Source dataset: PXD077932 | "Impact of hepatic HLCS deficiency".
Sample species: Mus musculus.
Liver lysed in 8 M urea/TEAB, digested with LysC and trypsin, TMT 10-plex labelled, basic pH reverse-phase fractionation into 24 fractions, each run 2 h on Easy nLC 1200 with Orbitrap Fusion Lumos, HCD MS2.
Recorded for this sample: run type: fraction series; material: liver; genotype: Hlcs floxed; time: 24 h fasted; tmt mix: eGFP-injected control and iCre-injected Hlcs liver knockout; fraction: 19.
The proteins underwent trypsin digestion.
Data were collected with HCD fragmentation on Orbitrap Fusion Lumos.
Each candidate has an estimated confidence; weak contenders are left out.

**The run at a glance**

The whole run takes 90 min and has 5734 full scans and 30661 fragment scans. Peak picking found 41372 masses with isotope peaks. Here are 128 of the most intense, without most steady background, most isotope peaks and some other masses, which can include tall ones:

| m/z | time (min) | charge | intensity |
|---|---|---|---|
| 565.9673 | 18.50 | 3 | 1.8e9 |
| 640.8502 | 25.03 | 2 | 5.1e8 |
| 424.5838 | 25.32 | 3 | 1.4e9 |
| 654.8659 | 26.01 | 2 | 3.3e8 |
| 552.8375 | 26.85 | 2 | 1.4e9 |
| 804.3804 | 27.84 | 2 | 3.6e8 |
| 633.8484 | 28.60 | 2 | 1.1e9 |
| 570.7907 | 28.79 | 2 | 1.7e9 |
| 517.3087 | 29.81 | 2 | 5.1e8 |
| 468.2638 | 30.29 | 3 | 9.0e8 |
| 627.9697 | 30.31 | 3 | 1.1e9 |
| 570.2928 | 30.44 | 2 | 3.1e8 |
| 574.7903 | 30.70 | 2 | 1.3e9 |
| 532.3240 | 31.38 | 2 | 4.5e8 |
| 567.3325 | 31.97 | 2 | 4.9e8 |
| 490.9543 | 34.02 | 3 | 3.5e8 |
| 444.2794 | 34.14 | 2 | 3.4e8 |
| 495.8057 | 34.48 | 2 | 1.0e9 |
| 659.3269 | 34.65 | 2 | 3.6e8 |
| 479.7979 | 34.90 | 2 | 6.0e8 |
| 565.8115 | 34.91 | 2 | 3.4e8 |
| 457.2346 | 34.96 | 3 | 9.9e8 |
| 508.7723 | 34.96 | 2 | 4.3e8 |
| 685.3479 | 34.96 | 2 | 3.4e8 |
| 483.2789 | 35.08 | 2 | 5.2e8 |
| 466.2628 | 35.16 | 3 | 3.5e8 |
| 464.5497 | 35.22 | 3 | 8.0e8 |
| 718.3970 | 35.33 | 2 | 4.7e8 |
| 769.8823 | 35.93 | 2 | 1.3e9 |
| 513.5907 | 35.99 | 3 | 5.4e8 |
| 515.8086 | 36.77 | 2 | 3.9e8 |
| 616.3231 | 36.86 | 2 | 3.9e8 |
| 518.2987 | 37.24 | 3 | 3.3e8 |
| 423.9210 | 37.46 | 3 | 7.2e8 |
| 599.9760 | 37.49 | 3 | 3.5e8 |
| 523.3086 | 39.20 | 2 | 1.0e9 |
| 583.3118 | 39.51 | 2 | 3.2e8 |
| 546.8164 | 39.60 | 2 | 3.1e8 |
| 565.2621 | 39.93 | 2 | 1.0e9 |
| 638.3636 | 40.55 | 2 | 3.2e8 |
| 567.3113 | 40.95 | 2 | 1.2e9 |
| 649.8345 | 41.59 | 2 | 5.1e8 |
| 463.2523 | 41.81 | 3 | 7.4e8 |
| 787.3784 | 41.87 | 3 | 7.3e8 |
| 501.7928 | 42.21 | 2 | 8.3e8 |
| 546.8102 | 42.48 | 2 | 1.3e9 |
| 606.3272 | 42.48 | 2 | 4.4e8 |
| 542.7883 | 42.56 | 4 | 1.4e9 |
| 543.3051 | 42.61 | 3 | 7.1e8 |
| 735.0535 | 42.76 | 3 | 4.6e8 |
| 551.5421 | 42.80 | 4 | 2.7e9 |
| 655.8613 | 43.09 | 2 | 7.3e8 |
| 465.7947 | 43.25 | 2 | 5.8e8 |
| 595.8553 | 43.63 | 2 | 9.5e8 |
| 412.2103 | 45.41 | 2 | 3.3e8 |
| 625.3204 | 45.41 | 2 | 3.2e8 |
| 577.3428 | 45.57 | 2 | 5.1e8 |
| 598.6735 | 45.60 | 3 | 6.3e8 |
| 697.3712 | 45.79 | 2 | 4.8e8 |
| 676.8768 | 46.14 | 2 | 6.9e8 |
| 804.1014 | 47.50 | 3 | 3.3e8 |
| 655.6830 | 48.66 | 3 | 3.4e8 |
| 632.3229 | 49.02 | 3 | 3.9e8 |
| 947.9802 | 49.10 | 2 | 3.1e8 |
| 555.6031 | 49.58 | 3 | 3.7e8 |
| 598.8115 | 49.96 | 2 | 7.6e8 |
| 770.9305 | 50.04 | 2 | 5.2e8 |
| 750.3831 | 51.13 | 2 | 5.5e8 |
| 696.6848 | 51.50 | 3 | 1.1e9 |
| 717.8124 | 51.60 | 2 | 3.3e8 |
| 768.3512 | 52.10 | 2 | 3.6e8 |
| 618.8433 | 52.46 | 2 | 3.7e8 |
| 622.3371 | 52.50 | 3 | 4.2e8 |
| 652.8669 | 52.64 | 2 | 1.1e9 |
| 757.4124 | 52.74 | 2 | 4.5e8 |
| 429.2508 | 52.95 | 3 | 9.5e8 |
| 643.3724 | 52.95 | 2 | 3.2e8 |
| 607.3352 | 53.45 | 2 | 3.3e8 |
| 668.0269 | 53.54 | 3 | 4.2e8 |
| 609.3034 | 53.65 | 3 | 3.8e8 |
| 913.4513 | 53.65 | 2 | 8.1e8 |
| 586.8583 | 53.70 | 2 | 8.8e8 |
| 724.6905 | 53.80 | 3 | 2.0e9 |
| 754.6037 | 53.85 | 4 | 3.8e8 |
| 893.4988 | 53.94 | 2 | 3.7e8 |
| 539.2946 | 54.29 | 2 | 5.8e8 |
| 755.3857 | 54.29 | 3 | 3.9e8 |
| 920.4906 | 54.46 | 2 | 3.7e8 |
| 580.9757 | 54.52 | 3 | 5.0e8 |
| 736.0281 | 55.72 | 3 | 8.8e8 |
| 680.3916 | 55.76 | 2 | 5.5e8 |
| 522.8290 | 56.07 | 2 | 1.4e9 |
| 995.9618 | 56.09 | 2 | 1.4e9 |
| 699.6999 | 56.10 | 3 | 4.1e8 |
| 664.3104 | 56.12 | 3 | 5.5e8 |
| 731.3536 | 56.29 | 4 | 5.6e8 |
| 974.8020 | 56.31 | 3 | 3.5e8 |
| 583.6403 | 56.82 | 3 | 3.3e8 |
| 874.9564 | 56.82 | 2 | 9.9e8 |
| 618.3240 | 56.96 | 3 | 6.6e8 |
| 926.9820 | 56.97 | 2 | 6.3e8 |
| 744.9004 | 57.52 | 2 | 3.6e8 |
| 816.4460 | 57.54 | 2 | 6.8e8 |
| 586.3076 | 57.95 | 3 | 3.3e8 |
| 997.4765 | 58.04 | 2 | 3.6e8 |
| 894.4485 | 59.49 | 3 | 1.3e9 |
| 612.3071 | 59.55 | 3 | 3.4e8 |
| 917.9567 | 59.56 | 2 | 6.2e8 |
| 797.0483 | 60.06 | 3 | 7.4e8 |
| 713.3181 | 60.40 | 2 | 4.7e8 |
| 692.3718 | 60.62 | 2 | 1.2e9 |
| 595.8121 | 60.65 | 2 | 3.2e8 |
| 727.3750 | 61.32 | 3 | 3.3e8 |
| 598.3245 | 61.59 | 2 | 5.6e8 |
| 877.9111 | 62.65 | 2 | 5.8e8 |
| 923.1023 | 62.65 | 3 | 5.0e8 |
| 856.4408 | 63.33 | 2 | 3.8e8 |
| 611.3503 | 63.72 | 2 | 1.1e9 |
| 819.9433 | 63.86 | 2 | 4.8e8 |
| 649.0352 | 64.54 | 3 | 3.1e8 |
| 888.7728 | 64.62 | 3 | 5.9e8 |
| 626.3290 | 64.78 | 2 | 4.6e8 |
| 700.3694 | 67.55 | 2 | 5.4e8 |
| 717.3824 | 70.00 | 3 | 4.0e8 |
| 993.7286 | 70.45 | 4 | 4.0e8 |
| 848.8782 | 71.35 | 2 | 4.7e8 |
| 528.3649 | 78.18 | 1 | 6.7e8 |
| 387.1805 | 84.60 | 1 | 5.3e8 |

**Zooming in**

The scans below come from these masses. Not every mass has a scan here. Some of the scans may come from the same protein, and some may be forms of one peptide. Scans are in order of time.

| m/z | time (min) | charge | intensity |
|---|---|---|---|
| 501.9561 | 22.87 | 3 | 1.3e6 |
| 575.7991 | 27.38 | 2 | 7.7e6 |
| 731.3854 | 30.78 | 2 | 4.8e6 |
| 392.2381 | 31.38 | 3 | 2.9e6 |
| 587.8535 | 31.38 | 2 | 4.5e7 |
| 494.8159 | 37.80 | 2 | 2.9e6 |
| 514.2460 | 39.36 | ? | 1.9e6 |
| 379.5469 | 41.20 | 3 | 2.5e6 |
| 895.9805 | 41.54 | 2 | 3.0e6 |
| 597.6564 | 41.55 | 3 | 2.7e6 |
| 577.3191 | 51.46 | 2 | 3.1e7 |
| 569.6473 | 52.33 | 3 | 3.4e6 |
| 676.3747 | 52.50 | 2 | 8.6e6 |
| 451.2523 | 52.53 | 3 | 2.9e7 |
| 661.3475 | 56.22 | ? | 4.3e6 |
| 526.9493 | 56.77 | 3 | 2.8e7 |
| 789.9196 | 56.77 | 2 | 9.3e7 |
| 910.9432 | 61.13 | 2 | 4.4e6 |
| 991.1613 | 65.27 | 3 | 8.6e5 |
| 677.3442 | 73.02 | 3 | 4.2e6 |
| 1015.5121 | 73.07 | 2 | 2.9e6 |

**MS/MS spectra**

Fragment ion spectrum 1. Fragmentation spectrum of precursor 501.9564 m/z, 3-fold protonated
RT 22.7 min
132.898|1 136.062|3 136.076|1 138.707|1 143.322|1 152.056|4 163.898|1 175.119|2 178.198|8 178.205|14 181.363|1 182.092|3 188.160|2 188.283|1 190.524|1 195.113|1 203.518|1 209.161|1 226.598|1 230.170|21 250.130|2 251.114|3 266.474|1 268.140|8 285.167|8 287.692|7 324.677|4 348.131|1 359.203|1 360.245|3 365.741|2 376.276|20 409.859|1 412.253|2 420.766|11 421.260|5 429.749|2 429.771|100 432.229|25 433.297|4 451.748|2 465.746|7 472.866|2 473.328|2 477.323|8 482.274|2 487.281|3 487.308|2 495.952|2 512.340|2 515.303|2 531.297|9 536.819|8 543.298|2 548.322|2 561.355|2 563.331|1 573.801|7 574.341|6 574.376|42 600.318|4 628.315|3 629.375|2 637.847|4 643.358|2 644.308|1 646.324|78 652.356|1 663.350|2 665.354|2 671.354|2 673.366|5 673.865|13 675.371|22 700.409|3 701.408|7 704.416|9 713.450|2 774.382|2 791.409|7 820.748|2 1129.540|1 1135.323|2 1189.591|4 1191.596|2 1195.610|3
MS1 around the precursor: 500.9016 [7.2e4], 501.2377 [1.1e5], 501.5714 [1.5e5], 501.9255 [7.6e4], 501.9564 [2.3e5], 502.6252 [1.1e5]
Best hit: [+229.1629]-SDVDQRPTK[+229.1629]
Estimated probability: 0.99
Protein: 3'-5' exoribonuclease HELZ2 (Helz2, E9QAM5)
Interpreted peaks: 230.170 (whole tag); 285.167 (internal QR); 287.692 (y(3)++); 365.741 (y(4)++); 376.276 (y(1)); 420.766 (y(5)-H2O++); 421.260 (y(5)-NH3++); 429.771 (y(5)++); 432.229 (b(2)); 465.746 (b(6)++); 477.323 (y(2)); 487.281 (y(6)++); 495.952 (p-H2O+++); 531.297 (b(3)); 536.819 (y(7)++); 574.376 (y(3)); 628.315 (b(4)-H2O); 646.324 (b(4)); 713.450 (y(4)-NH3); 774.382 (b(5))

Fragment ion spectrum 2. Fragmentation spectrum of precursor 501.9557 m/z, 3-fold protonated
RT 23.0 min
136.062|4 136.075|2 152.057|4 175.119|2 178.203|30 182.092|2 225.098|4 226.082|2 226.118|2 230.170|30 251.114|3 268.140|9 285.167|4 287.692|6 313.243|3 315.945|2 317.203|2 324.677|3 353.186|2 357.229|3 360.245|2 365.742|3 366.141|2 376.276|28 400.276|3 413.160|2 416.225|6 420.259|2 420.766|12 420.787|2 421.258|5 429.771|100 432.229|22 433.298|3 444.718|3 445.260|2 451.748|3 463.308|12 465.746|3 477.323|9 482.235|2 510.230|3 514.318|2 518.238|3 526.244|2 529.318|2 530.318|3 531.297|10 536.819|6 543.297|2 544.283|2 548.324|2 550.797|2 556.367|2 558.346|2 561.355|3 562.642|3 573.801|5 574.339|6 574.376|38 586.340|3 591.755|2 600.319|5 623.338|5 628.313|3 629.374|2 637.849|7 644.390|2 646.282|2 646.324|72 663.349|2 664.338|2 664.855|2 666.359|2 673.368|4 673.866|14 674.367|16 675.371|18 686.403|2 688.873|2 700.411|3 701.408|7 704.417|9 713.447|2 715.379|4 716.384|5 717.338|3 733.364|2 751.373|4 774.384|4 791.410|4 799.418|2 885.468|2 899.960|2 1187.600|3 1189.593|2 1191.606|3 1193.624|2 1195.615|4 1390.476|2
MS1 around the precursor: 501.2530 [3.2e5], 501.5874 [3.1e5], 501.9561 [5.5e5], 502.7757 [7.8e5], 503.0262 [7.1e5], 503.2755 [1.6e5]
Same precursor as scan 1 and at about the same time. Shared peaks include that scan's b(6)++, y(1), y(2), y(3), y(3)++, y(4)++, y(5)++ and y(7)++.
Best hit: [+229.1629]-SDVDQRPTK[+229.1629]
Estimated probability: 0.99
Protein: 3'-5' exoribonuclease HELZ2 (Helz2, E9QAM5)
Interpreted peaks: 230.170 (whole tag); 285.167 (internal QR); 287.692 (y(3)++); 317.203 (b(1)); 357.229 (y(4)-NH3++); 365.742 (y(4)++); 376.276 (y(1)); 420.766 (y(5)-H2O++); 421.258 (y(5)-NH3++); 429.771 (y(5)++); 432.229 (b(2)); 465.746 (b(6)++); 477.323 (y(2)); 531.297 (b(3)); 536.819 (y(7)++); 556.367 (y(3)-H2O); 574.376 (y(3)); 628.313 (b(4)-H2O); 646.324 (b(4)); 713.447 (y(4)-NH3); 774.384 (b(5))

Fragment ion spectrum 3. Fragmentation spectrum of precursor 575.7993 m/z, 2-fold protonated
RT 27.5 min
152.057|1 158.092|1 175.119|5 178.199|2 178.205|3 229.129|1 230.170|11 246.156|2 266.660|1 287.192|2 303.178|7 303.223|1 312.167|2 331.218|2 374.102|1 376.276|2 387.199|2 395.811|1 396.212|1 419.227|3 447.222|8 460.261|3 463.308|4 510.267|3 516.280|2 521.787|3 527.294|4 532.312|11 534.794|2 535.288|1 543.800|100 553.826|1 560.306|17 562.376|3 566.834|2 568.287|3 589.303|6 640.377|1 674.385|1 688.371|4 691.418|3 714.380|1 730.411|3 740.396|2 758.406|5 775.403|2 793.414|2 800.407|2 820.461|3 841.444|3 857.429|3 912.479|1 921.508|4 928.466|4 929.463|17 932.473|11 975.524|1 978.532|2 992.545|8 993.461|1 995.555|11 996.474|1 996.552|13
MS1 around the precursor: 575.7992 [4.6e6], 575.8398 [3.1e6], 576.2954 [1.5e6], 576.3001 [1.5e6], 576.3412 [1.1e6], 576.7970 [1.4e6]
Best hit: [+229.1629]-GC[+57.0215]IPTM[+15.9949]AR
Estimated probability: 0.99
Protein: Mitochondrial 2-oxoglutarate/malate carrier protein (Slc25a11, Q9CR62)
Interpreted peaks: 158.092 (y(1)-NH3); 175.119 (y(1)); 229.129 (y(2)-NH3); 230.170 (whole tag); 246.156 (y(2)); 287.192 (b(1)); 419.227 (a(2)); 447.222 (b(2)); 527.294 (y(5)-CH4SO); 532.312 (a(3)); 543.800 (p-CH4SO++); 560.306 (b(3)); 640.377 (y(6)-CH4SO); 730.411 (a(5)); 740.396 (b(5)-H2O); 758.406 (b(5)); 800.407 (y(7)-CH4SO); 841.444 (b(6)-CH4SO); 912.479 (b(7)-CH4SO)

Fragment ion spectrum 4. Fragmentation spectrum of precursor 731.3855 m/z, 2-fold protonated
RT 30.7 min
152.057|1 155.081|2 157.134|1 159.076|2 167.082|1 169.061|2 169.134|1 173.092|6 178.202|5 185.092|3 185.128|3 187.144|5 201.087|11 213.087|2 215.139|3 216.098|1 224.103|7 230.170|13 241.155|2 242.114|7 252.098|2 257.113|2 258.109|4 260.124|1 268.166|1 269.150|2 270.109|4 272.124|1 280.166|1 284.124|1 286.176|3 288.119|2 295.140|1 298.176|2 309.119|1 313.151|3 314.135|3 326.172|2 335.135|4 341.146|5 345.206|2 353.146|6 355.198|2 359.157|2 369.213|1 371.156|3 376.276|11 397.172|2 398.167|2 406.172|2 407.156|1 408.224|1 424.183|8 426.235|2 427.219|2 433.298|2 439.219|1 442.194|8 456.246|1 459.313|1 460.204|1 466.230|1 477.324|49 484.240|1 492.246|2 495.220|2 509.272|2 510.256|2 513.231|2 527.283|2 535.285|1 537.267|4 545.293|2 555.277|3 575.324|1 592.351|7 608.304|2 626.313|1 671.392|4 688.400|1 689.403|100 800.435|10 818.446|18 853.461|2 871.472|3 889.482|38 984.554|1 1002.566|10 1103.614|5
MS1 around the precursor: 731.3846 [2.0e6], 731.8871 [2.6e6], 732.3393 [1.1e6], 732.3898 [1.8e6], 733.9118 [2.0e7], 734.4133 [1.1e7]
Best hit: AEGTTIAEPDTK[+229.1629]
Estimated probability: 0.99
Protein: CapZ-interacting protein (Rcsd1, Q3UZA1)
Interpreted peaks: 157.134 (internal IA-CO); 159.076 (internal GT); 173.092 (a(2)); 185.092 (internal PD-CO); 185.128 (internal IA); 187.144 (internal TI-CO); 201.087 (b(2)); 213.087 (internal PD); 215.139 (internal TI); 230.170 (whole tag); 242.114 (internal GTT-H2O); 258.109 (b(3)); 260.124 (internal GTT); 268.166 (internal TIA-H2O); 270.109 (internal EGT-H2O); 286.176 (internal TIA); 288.119 (internal EGT); 314.135 (internal PDT); 341.146 (b(4)-H2O); 359.157 (b(4)); 376.276 (y(1)); 442.194 (b(5)-H2O); 459.313 (y(2)-H2O); 460.204 (b(5)); 477.324 (y(2)); 555.277 (b(6)-H2O); 575.324 (y(3)-NH3); 592.351 (y(3)); 626.313 (b(7)-H2O); 671.392 (y(4)-H2O); 689.403 (y(4)); 800.435 (y(5)-H2O); 818.446 (y(5)); 871.472 (y(6)-H2O); 889.482 (y(6)); 984.554 (y(7)-H2O); 1002.566 (y(7)); 1103.614 (y(8))

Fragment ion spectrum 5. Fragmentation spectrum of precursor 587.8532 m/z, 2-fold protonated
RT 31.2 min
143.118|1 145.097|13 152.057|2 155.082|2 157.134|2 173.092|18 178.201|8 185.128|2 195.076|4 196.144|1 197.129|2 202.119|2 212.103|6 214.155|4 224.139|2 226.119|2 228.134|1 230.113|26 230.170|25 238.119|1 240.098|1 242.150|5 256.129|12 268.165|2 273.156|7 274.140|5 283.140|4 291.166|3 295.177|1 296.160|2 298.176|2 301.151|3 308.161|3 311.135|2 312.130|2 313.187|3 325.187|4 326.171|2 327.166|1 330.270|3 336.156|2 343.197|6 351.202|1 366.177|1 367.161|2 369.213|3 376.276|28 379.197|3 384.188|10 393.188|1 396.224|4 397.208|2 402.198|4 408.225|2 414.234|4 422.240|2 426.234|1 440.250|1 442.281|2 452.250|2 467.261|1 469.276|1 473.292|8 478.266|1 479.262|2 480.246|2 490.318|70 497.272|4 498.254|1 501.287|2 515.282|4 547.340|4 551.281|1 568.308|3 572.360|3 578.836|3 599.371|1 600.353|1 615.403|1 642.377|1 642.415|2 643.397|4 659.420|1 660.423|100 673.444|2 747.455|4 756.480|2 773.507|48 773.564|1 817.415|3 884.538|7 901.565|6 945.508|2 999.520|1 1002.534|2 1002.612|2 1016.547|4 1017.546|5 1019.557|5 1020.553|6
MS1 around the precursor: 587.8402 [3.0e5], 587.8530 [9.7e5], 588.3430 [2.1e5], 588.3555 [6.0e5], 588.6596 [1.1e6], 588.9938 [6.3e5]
Best hit: TATQLAVNK[+229.1629]
Estimated probability: 0.99
Protein: T-complex protein 1 subunit eta (Cct7, P80313)
Interpreted peaks: 145.097 (a(2)); 155.082 (b(2)-H2O); 157.134 (internal LA-CO); 173.092 (b(2)); 185.128 (internal LA); 202.119 (internal TQ-CO); 212.103 (internal TQ-H2O); 214.155 (internal QL-CO); 230.113 (internal TQ); 230.170 (whole tag); 242.150 (internal QL); 256.129 (b(3)-H2O); 274.140 (b(3)); 283.140 (internal ATQ-H2O); 301.151 (internal ATQ); 313.187 (internal QLA); 325.187 (internal TQL-H2O); 343.197 (internal TQL); 376.276 (y(1)); 384.188 (b(4)-H2O); 402.198 (b(4)); 414.234 (internal ATQL); 473.292 (y(2)-NH3); 490.318 (y(2)); 497.272 (b(5)-H2O); 498.254 (b(5)-NH3); 515.282 (b(5)); 568.308 (b(6)-H2O); 572.360 (y(3)-NH3); 642.415 (y(4)-H2O); 643.397 (y(4)-NH3); 660.423 (y(4)); 756.480 (y(5)-NH3); 773.507 (y(5)); 884.538 (y(6)-NH3); 901.565 (y(6)); 1002.612 (y(7))

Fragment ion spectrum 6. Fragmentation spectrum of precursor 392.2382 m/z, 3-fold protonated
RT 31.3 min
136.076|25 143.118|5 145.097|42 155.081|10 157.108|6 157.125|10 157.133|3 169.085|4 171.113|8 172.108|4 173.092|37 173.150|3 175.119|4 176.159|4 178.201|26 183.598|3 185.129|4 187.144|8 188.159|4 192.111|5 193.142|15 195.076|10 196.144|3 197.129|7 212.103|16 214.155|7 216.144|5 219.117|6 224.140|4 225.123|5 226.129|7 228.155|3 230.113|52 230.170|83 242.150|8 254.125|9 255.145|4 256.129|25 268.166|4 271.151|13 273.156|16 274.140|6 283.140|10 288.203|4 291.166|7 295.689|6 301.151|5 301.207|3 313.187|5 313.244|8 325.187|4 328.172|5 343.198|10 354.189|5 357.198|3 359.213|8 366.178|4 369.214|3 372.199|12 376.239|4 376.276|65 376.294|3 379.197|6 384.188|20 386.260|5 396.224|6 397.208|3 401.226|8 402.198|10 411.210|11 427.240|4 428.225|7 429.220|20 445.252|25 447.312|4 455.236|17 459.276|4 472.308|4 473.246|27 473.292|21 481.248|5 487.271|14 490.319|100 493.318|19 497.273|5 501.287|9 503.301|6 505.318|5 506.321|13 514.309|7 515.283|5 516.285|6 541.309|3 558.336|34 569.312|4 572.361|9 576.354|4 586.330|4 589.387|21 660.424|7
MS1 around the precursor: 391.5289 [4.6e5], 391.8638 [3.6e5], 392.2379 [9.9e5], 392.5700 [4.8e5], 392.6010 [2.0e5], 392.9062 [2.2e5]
The same neutral mass as scan 5, at another charge and at about the same time. The peaks in common include that scan's b(2), b(3), b(4), b(5), y(1), y(2) and y(4).
Best hit: TATQLAVNK[+229.1629]
Estimated probability: 0.99
Protein: T-complex protein 1 subunit eta (Cct7, P80313)
Interpreted peaks: 145.097 (a(2)); 155.081 (b(2)-H2O); 173.092 (b(2)); 230.170 (whole tag); 256.129 (b(3)-H2O); 274.140 (b(3)); 283.140 (internal ATQ-H2O); 301.151 (internal ATQ); 313.187 (internal QLA); 325.187 (internal TQL-H2O); 343.198 (internal TQL); 376.276 (y(1)); 384.188 (b(4)-H2O); 402.198 (b(4)); 472.308 (y(2)-H2O); 473.292 (y(2)-NH3); 490.319 (y(2)); 497.273 (b(5)-H2O); 515.283 (b(5)); 572.361 (y(3)-NH3); 589.387 (y(3)); 660.424 (y(4))

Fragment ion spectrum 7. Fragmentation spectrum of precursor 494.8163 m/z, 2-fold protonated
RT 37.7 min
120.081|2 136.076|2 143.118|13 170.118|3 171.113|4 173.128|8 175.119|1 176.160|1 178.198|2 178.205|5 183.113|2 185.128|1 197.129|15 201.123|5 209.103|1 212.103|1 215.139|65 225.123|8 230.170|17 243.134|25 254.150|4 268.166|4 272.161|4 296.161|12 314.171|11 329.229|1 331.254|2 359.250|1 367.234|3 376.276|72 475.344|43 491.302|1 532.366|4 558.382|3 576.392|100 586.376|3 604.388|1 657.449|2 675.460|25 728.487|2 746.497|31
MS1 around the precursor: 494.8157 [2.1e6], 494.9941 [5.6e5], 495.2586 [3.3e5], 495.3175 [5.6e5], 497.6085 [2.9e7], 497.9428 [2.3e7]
Best hit: EIAVTVK[+229.1629]
Estimated probability: 0.99
Protein: T-complex protein 1 subunit eta (Cct7, P80313)
Interpreted peaks: 143.118 (internal AV-CO); 171.113 (internal AV); 173.128 (internal VT-CO); 183.113 (internal VT-H2O); 185.128 (internal IA); 201.123 (internal VT); 215.139 (a(2)); 225.123 (b(2)-H2O); 230.170 (whole tag); 243.134 (b(2)); 254.150 (internal AVT-H2O); 272.161 (internal AVT); 296.161 (b(3)-H2O); 314.171 (b(3)); 329.229 (y(4)-H2O++); 359.250 (y(1)-NH3); 376.276 (y(1)); 475.344 (y(2)); 558.382 (y(3)-H2O); 576.392 (y(3)); 657.449 (y(4)-H2O); 675.460 (y(4)); 728.487 (y(5)-H2O); 746.497 (y(5))

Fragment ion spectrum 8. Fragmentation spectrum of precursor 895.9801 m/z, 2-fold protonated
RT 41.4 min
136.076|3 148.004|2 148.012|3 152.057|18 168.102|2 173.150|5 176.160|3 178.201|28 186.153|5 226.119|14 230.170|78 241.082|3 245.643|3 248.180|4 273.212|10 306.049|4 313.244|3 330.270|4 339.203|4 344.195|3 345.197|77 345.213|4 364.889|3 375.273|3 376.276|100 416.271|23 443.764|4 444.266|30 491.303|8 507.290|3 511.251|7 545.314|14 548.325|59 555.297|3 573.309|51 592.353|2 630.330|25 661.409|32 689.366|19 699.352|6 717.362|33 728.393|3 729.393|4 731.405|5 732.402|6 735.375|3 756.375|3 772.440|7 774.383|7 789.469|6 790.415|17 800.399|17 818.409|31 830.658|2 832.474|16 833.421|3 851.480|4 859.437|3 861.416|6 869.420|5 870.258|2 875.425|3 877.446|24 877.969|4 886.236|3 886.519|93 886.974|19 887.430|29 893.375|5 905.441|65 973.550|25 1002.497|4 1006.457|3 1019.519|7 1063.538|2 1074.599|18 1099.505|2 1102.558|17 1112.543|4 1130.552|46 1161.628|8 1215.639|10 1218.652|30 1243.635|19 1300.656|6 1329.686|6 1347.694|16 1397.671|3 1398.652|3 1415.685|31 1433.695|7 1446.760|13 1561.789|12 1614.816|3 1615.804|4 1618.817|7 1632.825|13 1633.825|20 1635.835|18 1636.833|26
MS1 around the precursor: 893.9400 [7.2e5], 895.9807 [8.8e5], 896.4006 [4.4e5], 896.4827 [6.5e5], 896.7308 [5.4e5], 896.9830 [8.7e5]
Best hit: [+229.1629]-DVEGSTSPQIGDK[+229.1629]
Estimated probability: 0.99
Protein: Cold shock domain-containing protein E1 (Csde1, Q91W50)
Interpreted peaks: 226.119 (internal PQ); 230.170 (whole tag); 339.203 (internal PQI); 345.197 (b(1)); 376.276 (y(1)); 416.271 (a(2)); 443.764 (y(6)++); 444.266 (b(2)); 491.303 (y(2)); 511.251 (internal PQIGD); 545.314 (a(3)); 548.325 (y(3)); 555.297 (b(3)-H2O); 573.309 (b(3)); 630.330 (b(4)); 661.409 (y(4)); 689.366 (a(5)); 699.352 (b(5)-H2O); 717.362 (b(5)); 772.440 (y(5)-NH3); 789.469 (y(5)); 790.415 (a(6)); 800.399 (b(6)-H2O); 818.409 (b(6)); 877.446 (a(7)); 886.519 (y(6)); 886.974 (p-H2O++); 887.430 (b(7)-H2O); 905.441 (b(7)); 973.550 (y(7)); 1002.497 (b(8)); 1074.599 (y(8)); 1102.558 (a(9)); 1112.543 (b(9)-H2O); 1130.552 (b(9)); 1161.628 (y(9)); 1215.639 (a(10)); 1218.652 (y(10)); 1243.635 (b(10)); 1300.656 (b(11)); 1329.686 (y(11)-H2O); 1347.694 (y(11)); 1397.671 (b(12)-H2O); 1398.652 (b(12)-NH3); 1415.685 (b(12)); 1446.760 (y(12))

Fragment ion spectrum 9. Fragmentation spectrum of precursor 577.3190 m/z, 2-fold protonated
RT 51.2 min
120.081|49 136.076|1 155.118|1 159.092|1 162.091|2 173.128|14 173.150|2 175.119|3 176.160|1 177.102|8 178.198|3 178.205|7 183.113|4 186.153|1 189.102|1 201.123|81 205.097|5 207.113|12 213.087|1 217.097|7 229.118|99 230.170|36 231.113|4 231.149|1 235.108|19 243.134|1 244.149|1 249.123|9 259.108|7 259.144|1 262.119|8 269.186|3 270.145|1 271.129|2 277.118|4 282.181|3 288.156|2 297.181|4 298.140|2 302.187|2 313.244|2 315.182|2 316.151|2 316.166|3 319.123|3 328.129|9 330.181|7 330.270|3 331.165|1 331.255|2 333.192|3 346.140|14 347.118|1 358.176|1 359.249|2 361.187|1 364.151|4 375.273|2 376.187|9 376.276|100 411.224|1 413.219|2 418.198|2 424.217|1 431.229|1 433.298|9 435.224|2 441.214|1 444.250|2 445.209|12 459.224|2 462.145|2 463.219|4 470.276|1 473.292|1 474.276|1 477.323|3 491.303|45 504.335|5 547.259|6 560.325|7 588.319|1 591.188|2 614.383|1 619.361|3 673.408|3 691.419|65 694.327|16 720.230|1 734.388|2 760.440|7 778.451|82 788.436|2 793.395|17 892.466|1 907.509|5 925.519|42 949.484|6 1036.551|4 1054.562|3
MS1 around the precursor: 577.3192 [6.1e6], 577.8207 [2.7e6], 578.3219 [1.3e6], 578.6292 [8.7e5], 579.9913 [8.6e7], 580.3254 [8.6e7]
Best hit: VEFSISDK[+229.1629]
Estimated probability: 0.99
Protein: Cold shock domain-containing protein E1 (Csde1, Q91W50)
Interpreted peaks: 120.081 (immonium F); 201.123 (a(2)); 207.113 (internal FS-CO); 217.097 (internal FS-H2O); 229.118 (b(2)); 230.170 (whole tag); 235.108 (internal FS); 249.123 (internal EF-CO); 259.108 (internal EF-H2O); 270.145 (internal SIS-H2O); 277.118 (internal EF); 288.156 (internal SIS); 298.140 (internal ISD-H2O); 316.151 (internal ISD); 346.140 (internal EFS-H2O); 358.176 (b(3)-H2O); 359.249 (y(1)-NH3); 364.151 (internal EFS); 376.187 (b(3)); 376.276 (y(1)); 435.224 (a(4)); 445.209 (b(4)-H2O); 463.219 (b(4)); 473.292 (y(2)-H2O); 474.276 (y(2)-NH3); 491.303 (y(2)); 560.325 (y(3)-H2O); 673.408 (y(4)-H2O); 691.419 (y(4)); 760.440 (y(5)-H2O); 778.451 (y(5)); 907.509 (y(6)-H2O); 925.519 (y(6)); 1036.551 (y(7)-H2O); 1054.562 (y(7))

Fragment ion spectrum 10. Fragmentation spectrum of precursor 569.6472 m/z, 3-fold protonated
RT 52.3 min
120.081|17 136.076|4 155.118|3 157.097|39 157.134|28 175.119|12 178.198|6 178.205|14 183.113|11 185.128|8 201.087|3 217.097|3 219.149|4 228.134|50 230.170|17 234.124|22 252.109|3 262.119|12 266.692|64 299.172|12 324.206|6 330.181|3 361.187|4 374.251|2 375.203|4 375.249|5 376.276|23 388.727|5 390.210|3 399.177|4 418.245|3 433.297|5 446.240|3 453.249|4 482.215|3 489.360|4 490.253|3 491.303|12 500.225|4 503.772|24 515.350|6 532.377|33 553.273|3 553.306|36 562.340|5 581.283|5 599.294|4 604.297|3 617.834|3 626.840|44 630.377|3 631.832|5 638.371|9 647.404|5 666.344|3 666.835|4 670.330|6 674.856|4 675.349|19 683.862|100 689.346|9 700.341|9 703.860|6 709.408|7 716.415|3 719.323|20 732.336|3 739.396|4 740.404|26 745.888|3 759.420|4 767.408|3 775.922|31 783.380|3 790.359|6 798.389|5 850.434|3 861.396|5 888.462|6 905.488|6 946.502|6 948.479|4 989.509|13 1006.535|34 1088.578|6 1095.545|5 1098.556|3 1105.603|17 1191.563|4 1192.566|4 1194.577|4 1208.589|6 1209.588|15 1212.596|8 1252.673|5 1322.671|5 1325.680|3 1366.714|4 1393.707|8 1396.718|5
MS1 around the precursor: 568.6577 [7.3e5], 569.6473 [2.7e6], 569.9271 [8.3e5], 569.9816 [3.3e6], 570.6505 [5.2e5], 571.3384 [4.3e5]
Best hit: GVAINFVTEEDK[+229.1629]R
Estimated probability: 0.99
Protein: Eukaryotic initiation factor 4A-II (Eif4a2, P10630)
Interpreted peaks: 120.081 (immonium F); 157.097 (b(2)); 157.134 (internal AI-CO); 175.119 (y(1)); 185.128 (internal AI); 228.134 (b(3)); 230.170 (whole tag); 234.124 (internal NF-CO); 262.119 (internal NF); 266.692 (y(2)++); 299.172 (internal AIN); 324.206 (y(3)++); 361.187 (internal NFV); 375.203 (internal INF); 388.727 (y(4)++); 446.240 (internal AINF); 453.249 (y(5)++); 503.772 (y(6)++); 515.350 (y(2)-NH3); 532.377 (y(2)); 553.306 (y(7)++); 617.834 (y(8)-H2O++); 626.840 (y(8)++); 630.377 (y(3)-NH3); 647.404 (y(3)); 674.856 (y(9)-H2O++); 675.349 (y(9)-NH3++); 683.862 (y(9)++); 740.404 (y(10)++); 759.420 (y(4)-NH3); 767.408 (y(11)-NH3++); 775.922 (y(11)++); 888.462 (y(5)-NH3); 905.488 (y(5)); 989.509 (y(6)-NH3); 1006.535 (y(6)); 1088.578 (y(7)-NH3); 1105.603 (y(7)); 1252.673 (y(8)); 1366.714 (y(9))

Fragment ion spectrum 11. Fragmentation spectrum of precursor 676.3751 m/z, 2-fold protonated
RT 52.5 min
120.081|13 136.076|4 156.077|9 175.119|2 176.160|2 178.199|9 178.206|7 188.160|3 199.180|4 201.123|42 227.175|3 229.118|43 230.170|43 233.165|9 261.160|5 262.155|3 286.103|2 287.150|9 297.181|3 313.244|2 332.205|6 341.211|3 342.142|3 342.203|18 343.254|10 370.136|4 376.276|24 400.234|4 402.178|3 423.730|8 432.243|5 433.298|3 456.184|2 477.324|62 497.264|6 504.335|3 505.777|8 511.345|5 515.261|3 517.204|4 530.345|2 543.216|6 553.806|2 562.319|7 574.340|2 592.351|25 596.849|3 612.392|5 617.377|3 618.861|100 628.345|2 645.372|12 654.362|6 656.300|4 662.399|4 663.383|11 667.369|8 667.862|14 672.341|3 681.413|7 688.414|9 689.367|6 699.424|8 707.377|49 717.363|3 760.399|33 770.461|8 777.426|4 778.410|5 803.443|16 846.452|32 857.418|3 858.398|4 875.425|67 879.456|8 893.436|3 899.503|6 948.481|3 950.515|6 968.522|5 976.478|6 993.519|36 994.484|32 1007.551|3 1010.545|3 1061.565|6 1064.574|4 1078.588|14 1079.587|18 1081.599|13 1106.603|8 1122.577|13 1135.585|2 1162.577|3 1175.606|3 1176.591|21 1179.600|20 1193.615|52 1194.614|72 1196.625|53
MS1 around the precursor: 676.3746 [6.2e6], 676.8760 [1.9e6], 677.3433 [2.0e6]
Best hit: DLLFRDDTK[+229.1629]
Estimated probability: 0.99
Protein: Serotransferrin (Tf, Q921I1)
Interpreted peaks: 120.081 (immonium F); 199.180 (internal LL-CO); 201.123 (a(2)); 227.175 (internal LL); 229.118 (b(2)); 230.170 (whole tag); 233.165 (internal LF-CO); 261.160 (internal LF); 342.203 (b(3)); 376.276 (y(1)); 423.730 (y(5)-NH3++); 432.243 (y(5)++); 477.324 (y(2)); 497.264 (y(6)-NH3++); 505.777 (y(6)++); 530.345 (internal LLFR); 553.806 (y(7)-NH3++); 562.319 (y(7)++); 574.340 (y(3)-H2O); 592.351 (y(3)); 617.377 (a(5)); 618.861 (y(8)++); 628.345 (b(5)-NH3); 645.372 (b(5)); 667.369 (p-H2O++); 667.862 (p-NH3++); 689.367 (y(4)-H2O); 707.377 (y(4)); 760.399 (b(6)); 846.452 (y(5)-NH3); 857.418 (b(7)-H2O); 858.398 (b(7)-NH3); 875.425 (b(7)); 948.481 (a(8)); 976.478 (b(8)); 993.519 (y(6)-NH3); 1010.545 (y(6)); 1106.603 (y(7)-NH3)

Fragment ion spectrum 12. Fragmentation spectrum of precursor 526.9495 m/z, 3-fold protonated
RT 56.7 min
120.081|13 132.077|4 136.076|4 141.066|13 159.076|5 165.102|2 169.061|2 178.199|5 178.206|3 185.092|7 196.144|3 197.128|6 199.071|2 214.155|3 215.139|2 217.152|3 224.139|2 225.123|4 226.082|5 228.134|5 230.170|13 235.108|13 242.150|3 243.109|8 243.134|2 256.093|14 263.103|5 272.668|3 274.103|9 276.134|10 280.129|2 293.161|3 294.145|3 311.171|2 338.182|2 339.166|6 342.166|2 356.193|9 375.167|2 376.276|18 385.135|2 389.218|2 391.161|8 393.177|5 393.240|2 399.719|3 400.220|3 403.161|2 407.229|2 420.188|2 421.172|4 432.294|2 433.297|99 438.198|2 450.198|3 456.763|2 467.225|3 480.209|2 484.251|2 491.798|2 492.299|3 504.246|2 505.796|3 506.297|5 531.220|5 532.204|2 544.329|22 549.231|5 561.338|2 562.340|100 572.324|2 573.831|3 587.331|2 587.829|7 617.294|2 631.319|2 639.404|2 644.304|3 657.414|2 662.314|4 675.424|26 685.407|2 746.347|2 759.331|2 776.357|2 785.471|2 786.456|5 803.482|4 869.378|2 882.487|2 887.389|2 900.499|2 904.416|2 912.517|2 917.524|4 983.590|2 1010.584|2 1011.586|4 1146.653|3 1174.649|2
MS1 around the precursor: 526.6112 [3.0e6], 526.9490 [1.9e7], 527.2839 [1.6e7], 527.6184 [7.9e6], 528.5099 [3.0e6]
Best hit: GTDFQLNQLEGK[+229.1629]
Estimated probability: 0.99
Protein: Serotransferrin (Tf, Q921I1)
Interpreted peaks: 120.081 (immonium F); 141.066 (b(2)-H2O); 159.076 (b(2)); 214.155 (internal QL-CO); 215.139 (internal LE-CO); 217.152 (y(2)++); 225.123 (internal LE-H2O); 228.134 (internal LN); 230.170 (whole tag); 235.108 (internal DF-CO); 242.150 (internal QL); 243.109 (internal NQ); 243.134 (internal LE); 256.093 (b(3)-H2O); 263.103 (internal DF); 272.668 (y(3)-H2O++); 274.103 (b(3)); 276.134 (internal FQ); 356.193 (internal QLN); 376.276 (y(1)); 389.218 (internal FQL); 391.161 (internal DFQ); 393.177 (a(4)); 393.240 (y(5)-H2O++); 403.161 (b(4)-H2O); 421.172 (b(4)); 433.297 (y(2)); 484.251 (internal QLNQ); 504.246 (internal DFQL); 531.220 (b(5)-H2O); 532.204 (b(5)-NH3); 544.329 (y(3)-H2O); 549.231 (b(5)); 562.340 (y(3)); 644.304 (b(6)-H2O); 657.414 (y(4)-H2O); 662.314 (b(6)); 675.424 (y(4)); 759.331 (b(7)-NH3); 776.357 (b(7)); 785.471 (y(5)-H2O); 786.456 (y(5)-NH3); 803.482 (y(5)); 887.389 (b(8)-NH3); 900.499 (y(6)-NH3); 904.416 (b(8)); 917.524 (y(6))

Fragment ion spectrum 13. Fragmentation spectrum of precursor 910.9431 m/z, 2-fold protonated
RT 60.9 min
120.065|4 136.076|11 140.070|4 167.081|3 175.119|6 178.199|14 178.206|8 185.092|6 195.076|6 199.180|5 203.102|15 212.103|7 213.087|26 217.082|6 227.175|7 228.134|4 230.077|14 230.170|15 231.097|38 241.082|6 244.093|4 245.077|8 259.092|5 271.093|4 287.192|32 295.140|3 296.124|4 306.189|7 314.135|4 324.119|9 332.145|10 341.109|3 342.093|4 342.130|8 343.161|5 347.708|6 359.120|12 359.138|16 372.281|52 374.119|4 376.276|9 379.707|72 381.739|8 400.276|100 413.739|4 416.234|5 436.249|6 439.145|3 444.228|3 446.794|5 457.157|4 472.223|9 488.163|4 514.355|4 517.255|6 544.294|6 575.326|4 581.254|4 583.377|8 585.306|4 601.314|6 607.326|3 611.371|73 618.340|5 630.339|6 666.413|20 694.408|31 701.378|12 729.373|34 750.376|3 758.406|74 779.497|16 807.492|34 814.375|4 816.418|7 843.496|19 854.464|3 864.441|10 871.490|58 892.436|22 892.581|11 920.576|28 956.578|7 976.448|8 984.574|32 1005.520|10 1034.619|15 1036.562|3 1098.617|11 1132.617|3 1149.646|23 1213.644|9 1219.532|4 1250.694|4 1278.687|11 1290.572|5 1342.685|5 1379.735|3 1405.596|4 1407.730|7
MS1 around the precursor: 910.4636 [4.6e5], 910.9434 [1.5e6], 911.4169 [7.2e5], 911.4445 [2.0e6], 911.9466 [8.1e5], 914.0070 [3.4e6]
Best hit: [+229.1629]-GIPNM[+15.9949]LLNDEETET
Estimated probability: 0.99
Protein: Multifunctional methyltransferase subunit TRM112-like protein (Trmt112, Q9DCG9)
Interpreted peaks: 120.065 (y(1)); 230.170 (whole tag); 231.097 (y(2)-H2O); 287.192 (b(1)); 332.145 (y(3)-H2O); 341.109 (internal NDE-H2O); 343.161 (internal LND); 359.120 (internal NDE); 359.138 (internal PNM[+15.9949]); 372.281 (a(2)); 374.119 (internal DEE); 400.276 (b(2)); 472.223 (internal IPNM[+15.9949]); 488.163 (internal NDEE); 583.377 (a(4)); 585.306 (internal PNM[+15.9949]LL); 611.371 (b(4)); 694.408 (b(5)-CH4SO); 758.406 (b(5)); 807.492 (b(6)-CH4SO); 843.496 (a(6)); 854.464 (b(6)-NH3); 871.490 (b(6)); 920.576 (b(7)-CH4SO); 956.578 (a(7)); 984.574 (b(7)); 1034.619 (b(8)-CH4SO); 1098.617 (b(8)); 1149.646 (b(9)-CH4SO); 1213.644 (b(9)); 1278.687 (b(10)-CH4SO); 1342.685 (b(10)); 1407.730 (b(11)-CH4SO)

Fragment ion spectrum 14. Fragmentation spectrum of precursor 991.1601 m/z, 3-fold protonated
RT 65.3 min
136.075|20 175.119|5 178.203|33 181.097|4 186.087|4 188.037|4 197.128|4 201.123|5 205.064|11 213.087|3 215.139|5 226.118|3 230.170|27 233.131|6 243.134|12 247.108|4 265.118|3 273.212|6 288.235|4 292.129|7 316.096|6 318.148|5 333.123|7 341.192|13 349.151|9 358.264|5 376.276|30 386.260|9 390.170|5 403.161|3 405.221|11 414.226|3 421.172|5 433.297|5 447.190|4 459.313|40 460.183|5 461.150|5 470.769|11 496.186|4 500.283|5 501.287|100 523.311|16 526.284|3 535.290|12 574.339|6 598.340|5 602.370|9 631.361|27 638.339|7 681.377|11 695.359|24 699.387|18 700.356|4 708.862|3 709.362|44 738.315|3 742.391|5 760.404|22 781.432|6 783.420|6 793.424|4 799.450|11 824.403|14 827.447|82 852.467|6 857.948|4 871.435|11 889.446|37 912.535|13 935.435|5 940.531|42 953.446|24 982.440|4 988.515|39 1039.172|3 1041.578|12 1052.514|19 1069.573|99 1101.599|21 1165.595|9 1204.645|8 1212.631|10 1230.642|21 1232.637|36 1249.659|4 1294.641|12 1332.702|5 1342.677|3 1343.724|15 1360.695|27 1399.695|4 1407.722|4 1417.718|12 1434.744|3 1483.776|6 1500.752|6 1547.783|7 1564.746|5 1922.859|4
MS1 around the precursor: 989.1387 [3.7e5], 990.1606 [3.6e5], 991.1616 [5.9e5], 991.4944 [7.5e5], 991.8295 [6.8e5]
Best hit: [+229.1629]-GVDPTQIEYQGM[+15.9949]IEIVEEGDM[+15.9949]K[+229.1629]
Estimated probability: 0.99
Protein: Cold shock domain-containing protein E1 (Csde1, Q91W50)
Interpreted peaks: 136.075 (immonium Y); 186.087 (internal QG); 205.064 (internal GM[+15.9949]); 213.087 (internal DP); 215.139 (internal IE-CO); 230.170 (whole tag); 243.134 (internal IE); 292.129 (internal YQ); 318.148 (internal GM[+15.9949]I); 333.123 (internal QGM[+15.9949]); 349.151 (internal YQG); 358.264 (a(2)); 376.276 (y(1)); 386.260 (b(2)); 390.170 (internal M[+15.9949]IE); 403.161 (internal EYQ-H2O); 421.172 (internal EYQ); 447.190 (internal GM[+15.9949]IE); 459.313 (y(2)-CH4SO); 496.186 (internal YQGM[+15.9949]); 501.287 (b(3)); 523.311 (y(2)); 574.339 (y(3)-CH4SO); 598.340 (b(4)); 631.361 (y(4)-CH4SO); 638.339 (y(3)); 681.377 (b(5)-H2O); 695.359 (y(4)); 699.387 (b(5)); 760.404 (y(5)-CH4SO); 799.450 (a(6)); 824.403 (y(5)); 827.447 (b(6)); 889.446 (y(6)-CH4SO); 912.535 (a(7)); 935.435 (y(6)-H2O); 940.531 (b(7)); 953.446 (y(6)); 988.515 (y(7)-CH4SO); 1041.578 (a(8)); 1052.514 (y(7)); 1069.573 (b(8)); 1101.599 (y(8)-CH4SO); 1165.595 (y(8)); 1204.645 (a(9)); 1230.642 (y(9)-CH4SO); 1232.637 (b(9)); 1294.641 (y(9)); 1332.702 (a(10)); 1342.677 (b(10)-H2O); 1343.724 (y(10)-CH4SO); 1360.695 (b(10)); 1399.695 (b(11)-H2O); 1407.722 (y(10)); 1417.718 (b(11)); 1500.752 (b(12)-CH4SO); 1547.783 (y(12)-CH4SO); 1564.746 (b(12))

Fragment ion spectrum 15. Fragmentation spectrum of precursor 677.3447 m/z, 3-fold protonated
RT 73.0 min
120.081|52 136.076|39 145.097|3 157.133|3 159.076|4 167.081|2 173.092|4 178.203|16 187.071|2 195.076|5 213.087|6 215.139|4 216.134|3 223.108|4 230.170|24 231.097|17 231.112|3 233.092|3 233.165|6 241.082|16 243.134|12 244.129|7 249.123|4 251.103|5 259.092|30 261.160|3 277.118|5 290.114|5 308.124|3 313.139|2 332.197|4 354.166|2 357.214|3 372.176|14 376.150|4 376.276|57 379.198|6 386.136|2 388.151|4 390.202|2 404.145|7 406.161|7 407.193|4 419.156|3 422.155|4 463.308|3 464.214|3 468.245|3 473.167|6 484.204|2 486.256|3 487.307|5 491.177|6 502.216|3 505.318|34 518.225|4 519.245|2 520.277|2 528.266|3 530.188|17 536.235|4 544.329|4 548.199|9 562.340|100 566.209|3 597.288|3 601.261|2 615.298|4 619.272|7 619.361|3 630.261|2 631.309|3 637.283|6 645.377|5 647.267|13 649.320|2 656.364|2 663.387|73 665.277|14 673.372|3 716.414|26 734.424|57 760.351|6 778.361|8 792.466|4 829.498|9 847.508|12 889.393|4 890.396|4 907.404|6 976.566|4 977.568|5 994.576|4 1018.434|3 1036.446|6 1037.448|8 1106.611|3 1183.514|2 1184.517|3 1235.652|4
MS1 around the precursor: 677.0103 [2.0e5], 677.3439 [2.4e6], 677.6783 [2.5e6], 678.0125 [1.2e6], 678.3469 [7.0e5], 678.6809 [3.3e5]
Best hit: EEYSGVIEEFLATGEK[+229.1629]
Estimated probability: 0.99
Protein: Aminopeptidase B (Rnpep, Q8VCT3)
Interpreted peaks: 120.081 (immonium F); 136.076 (immonium Y); 145.097 (internal AT-CO); 159.076 (internal TG); 173.092 (internal AT); 187.071 (internal GE); 215.139 (internal IE-CO); 223.108 (internal YS-CO); 230.170 (whole tag); 231.097 (a(2)); 233.092 (internal YS-H2O); 233.165 (internal FL-CO); 241.082 (b(2)-H2O); 243.134 (internal IE); 244.129 (internal SGV); 249.123 (internal EF-CO); 251.103 (internal YS); 259.092 (b(2)); 261.160 (internal FL); 277.118 (internal EF); 290.114 (internal YSG-H2O); 308.124 (internal YSG); 332.197 (y(4)++); 354.166 (internal IEE-H2O); 357.214 (internal SGVI); 372.176 (internal IEE); 376.276 (y(1)); 388.151 (internal EEF-H2O); 390.202 (internal EFL); 404.145 (b(3)-H2O); 406.161 (internal EEF); 407.193 (internal YSGV); 422.155 (b(3)); 487.307 (y(2)-H2O); 491.177 (b(4)-H2O); 505.318 (y(2)); 519.245 (internal IEEF); 544.329 (y(3)-H2O); 548.199 (b(5)-H2O); 562.340 (y(3)); 566.209 (b(5)); 637.283 (a(6)); 645.377 (y(4)-H2O); 647.267 (b(6)-H2O); 663.387 (y(4)); 665.277 (b(6)); 716.414 (y(5)-H2O); 734.424 (y(5)); 760.351 (b(7)-H2O); 778.361 (b(7)); 829.498 (y(6)-H2O); 847.508 (y(6)); 889.393 (b(8)-H2O); 890.396 (b(8)-H2O isotope); 907.404 (b(8)); 976.566 (y(7)-H2O); 977.568 (y(7)-H2O isotope); 994.576 (y(7)); 1018.434 (b(9)-H2O); 1036.446 (b(9)); 1037.448 (b(9) isotope); 1183.514 (b(10)); 1184.517 (b(10) isotope)

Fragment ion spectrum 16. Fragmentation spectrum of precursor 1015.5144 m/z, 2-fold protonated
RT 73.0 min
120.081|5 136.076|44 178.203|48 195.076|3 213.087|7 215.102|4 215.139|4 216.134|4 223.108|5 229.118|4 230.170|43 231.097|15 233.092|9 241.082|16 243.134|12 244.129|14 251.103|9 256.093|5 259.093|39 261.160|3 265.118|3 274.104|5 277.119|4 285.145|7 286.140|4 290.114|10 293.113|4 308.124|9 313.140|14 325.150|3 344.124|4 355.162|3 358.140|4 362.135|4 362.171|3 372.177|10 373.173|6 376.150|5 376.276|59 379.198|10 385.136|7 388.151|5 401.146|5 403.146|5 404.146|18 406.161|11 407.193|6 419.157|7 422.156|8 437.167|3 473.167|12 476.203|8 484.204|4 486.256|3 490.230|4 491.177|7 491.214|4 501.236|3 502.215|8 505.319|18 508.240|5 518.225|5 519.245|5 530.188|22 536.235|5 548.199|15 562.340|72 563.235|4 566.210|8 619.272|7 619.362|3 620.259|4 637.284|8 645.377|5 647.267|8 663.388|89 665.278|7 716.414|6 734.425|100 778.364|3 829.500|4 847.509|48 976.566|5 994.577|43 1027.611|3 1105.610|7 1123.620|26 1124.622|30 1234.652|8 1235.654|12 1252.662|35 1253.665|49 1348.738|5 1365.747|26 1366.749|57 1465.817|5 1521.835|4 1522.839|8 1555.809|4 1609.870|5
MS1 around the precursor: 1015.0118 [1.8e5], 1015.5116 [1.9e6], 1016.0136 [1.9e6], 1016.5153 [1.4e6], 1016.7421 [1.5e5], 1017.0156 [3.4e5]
Same neutral mass as scan 15, at another charge and at about the same time. The peaks in common include scan 15's b(7), y(1), y(2), y(3), y(4), y(5), y(6) and y(7).
Best hit: EEYSGVIEEFLATGEK[+229.1629]
Estimated probability: 0.99
Protein: Aminopeptidase B (Rnpep, Q8VCT3)
Interpreted peaks: 120.081 (immonium F); 136.076 (immonium Y); 215.139 (internal IE-CO); 223.108 (internal YS-CO); 230.170 (whole tag); 231.097 (a(2)); 233.092 (internal YS-H2O); 241.082 (b(2)-H2O); 243.134 (internal IE); 244.129 (internal SGV); 251.103 (internal YS); 259.093 (b(2)); 261.160 (internal FL); 265.118 (internal EY-CO); 277.119 (internal EF); 290.114 (internal YSG-H2O); 293.113 (internal EY); 308.124 (internal YSG); 372.177 (internal IEE); 376.276 (y(1)); 388.151 (internal EEF-H2O); 404.146 (b(3)-H2O); 406.161 (internal EEF); 407.193 (internal YSGV); 422.156 (b(3)); 437.167 (internal EYSG); 491.177 (b(4)-H2O); 505.319 (y(2)); 519.245 (internal IEEF); 548.199 (b(5)-H2O); 562.340 (y(3)); 566.210 (b(5)); 637.284 (a(6)); 645.377 (y(4)-H2O); 647.267 (b(6)-H2O); 663.388 (y(4)); 665.278 (b(6)); 716.414 (y(5)-H2O); 734.425 (y(5)); 778.364 (b(7)); 829.500 (y(6)-H2O); 847.509 (y(6)); 976.566 (y(7)-H2O); 994.577 (y(7)); 1105.610 (y(8)-H2O); 1123.620 (y(8)); 1124.622 (y(8) isotope); 1234.652 (y(9)-H2O); 1235.654 (y(9)-H2O isotope); 1252.662 (y(9)); 1253.665 (y(9) isotope); 1365.747 (y(10)); 1521.835 (y(12))

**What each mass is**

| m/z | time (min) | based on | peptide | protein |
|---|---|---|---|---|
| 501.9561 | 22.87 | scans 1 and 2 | [+229.1629]-SDVDQRPTK[+229.1629] | Helz2 |
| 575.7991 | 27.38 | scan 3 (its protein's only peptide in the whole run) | [+229.1629]-GC[+57.0215]IPTM[+15.9949]AR | Slc25a11 (rests on one peptide) |
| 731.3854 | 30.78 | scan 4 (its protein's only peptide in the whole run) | AEGTTIAEPDTK[+229.1629] | Rcsd1 (rests on one peptide) |
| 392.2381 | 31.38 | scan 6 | TATQLAVNK[+229.1629] | Cct7 |
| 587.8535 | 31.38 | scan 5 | TATQLAVNK[+229.1629] | Cct7 |
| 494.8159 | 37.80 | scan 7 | EIAVTVK[+229.1629] | Cct7 |
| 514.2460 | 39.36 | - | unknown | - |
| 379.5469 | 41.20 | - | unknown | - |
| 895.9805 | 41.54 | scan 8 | [+229.1629]-DVEGSTSPQIGDK[+229.1629] | Csde1 |
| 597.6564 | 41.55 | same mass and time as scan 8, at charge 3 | [+229.1629]-DVEGSTSPQIGDK[+229.1629] | Csde1 |
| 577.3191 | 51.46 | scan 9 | VEFSISDK[+229.1629] | Csde1 |
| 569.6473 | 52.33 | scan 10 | GVAINFVTEEDK[+229.1629]R | Eif4a2 |
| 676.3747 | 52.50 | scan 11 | DLLFRDDTK[+229.1629] | Tf |
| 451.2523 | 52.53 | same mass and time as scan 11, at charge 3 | DLLFRDDTK[+229.1629] | Tf |
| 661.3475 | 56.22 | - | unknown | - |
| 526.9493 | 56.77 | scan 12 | GTDFQLNQLEGK[+229.1629] | Tf |
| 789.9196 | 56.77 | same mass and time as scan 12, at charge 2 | GTDFQLNQLEGK[+229.1629] | Tf |
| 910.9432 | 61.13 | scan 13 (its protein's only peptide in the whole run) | [+229.1629]-GIPNM[+15.9949]LLNDEETET | Trmt112 (rests on one peptide) |
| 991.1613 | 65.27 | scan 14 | [+229.1629]-GVDPTQIEYQGM[+15.9949]IEIVEEGDM[+15.9949]K[+229.1629] | Csde1 |
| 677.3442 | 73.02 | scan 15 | EEYSGVIEEFLATGEK[+229.1629] | Rnpep |
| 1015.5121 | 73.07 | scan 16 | EEYSGVIEEFLATGEK[+229.1629] | Rnpep |

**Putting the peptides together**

- Scans 5, 6 and 7: 2 peptides of T-complex protein 1 subunit eta (Cct7, P80313). These scans cover residues 127-135 and 138-144 of its 544 residues.
- Scans 8, 9 and 14: 3 peptides of Cold shock domain-containing protein E1 (Csde1, Q91W50). These scans cover residues 476-496 and 607-628 of its 798 residues.
- Scans 11 and 12: 2 peptides of Serotransferrin (Tf, Q921I1). These scans cover residues 123-134 and 646-654 of its 697 residues.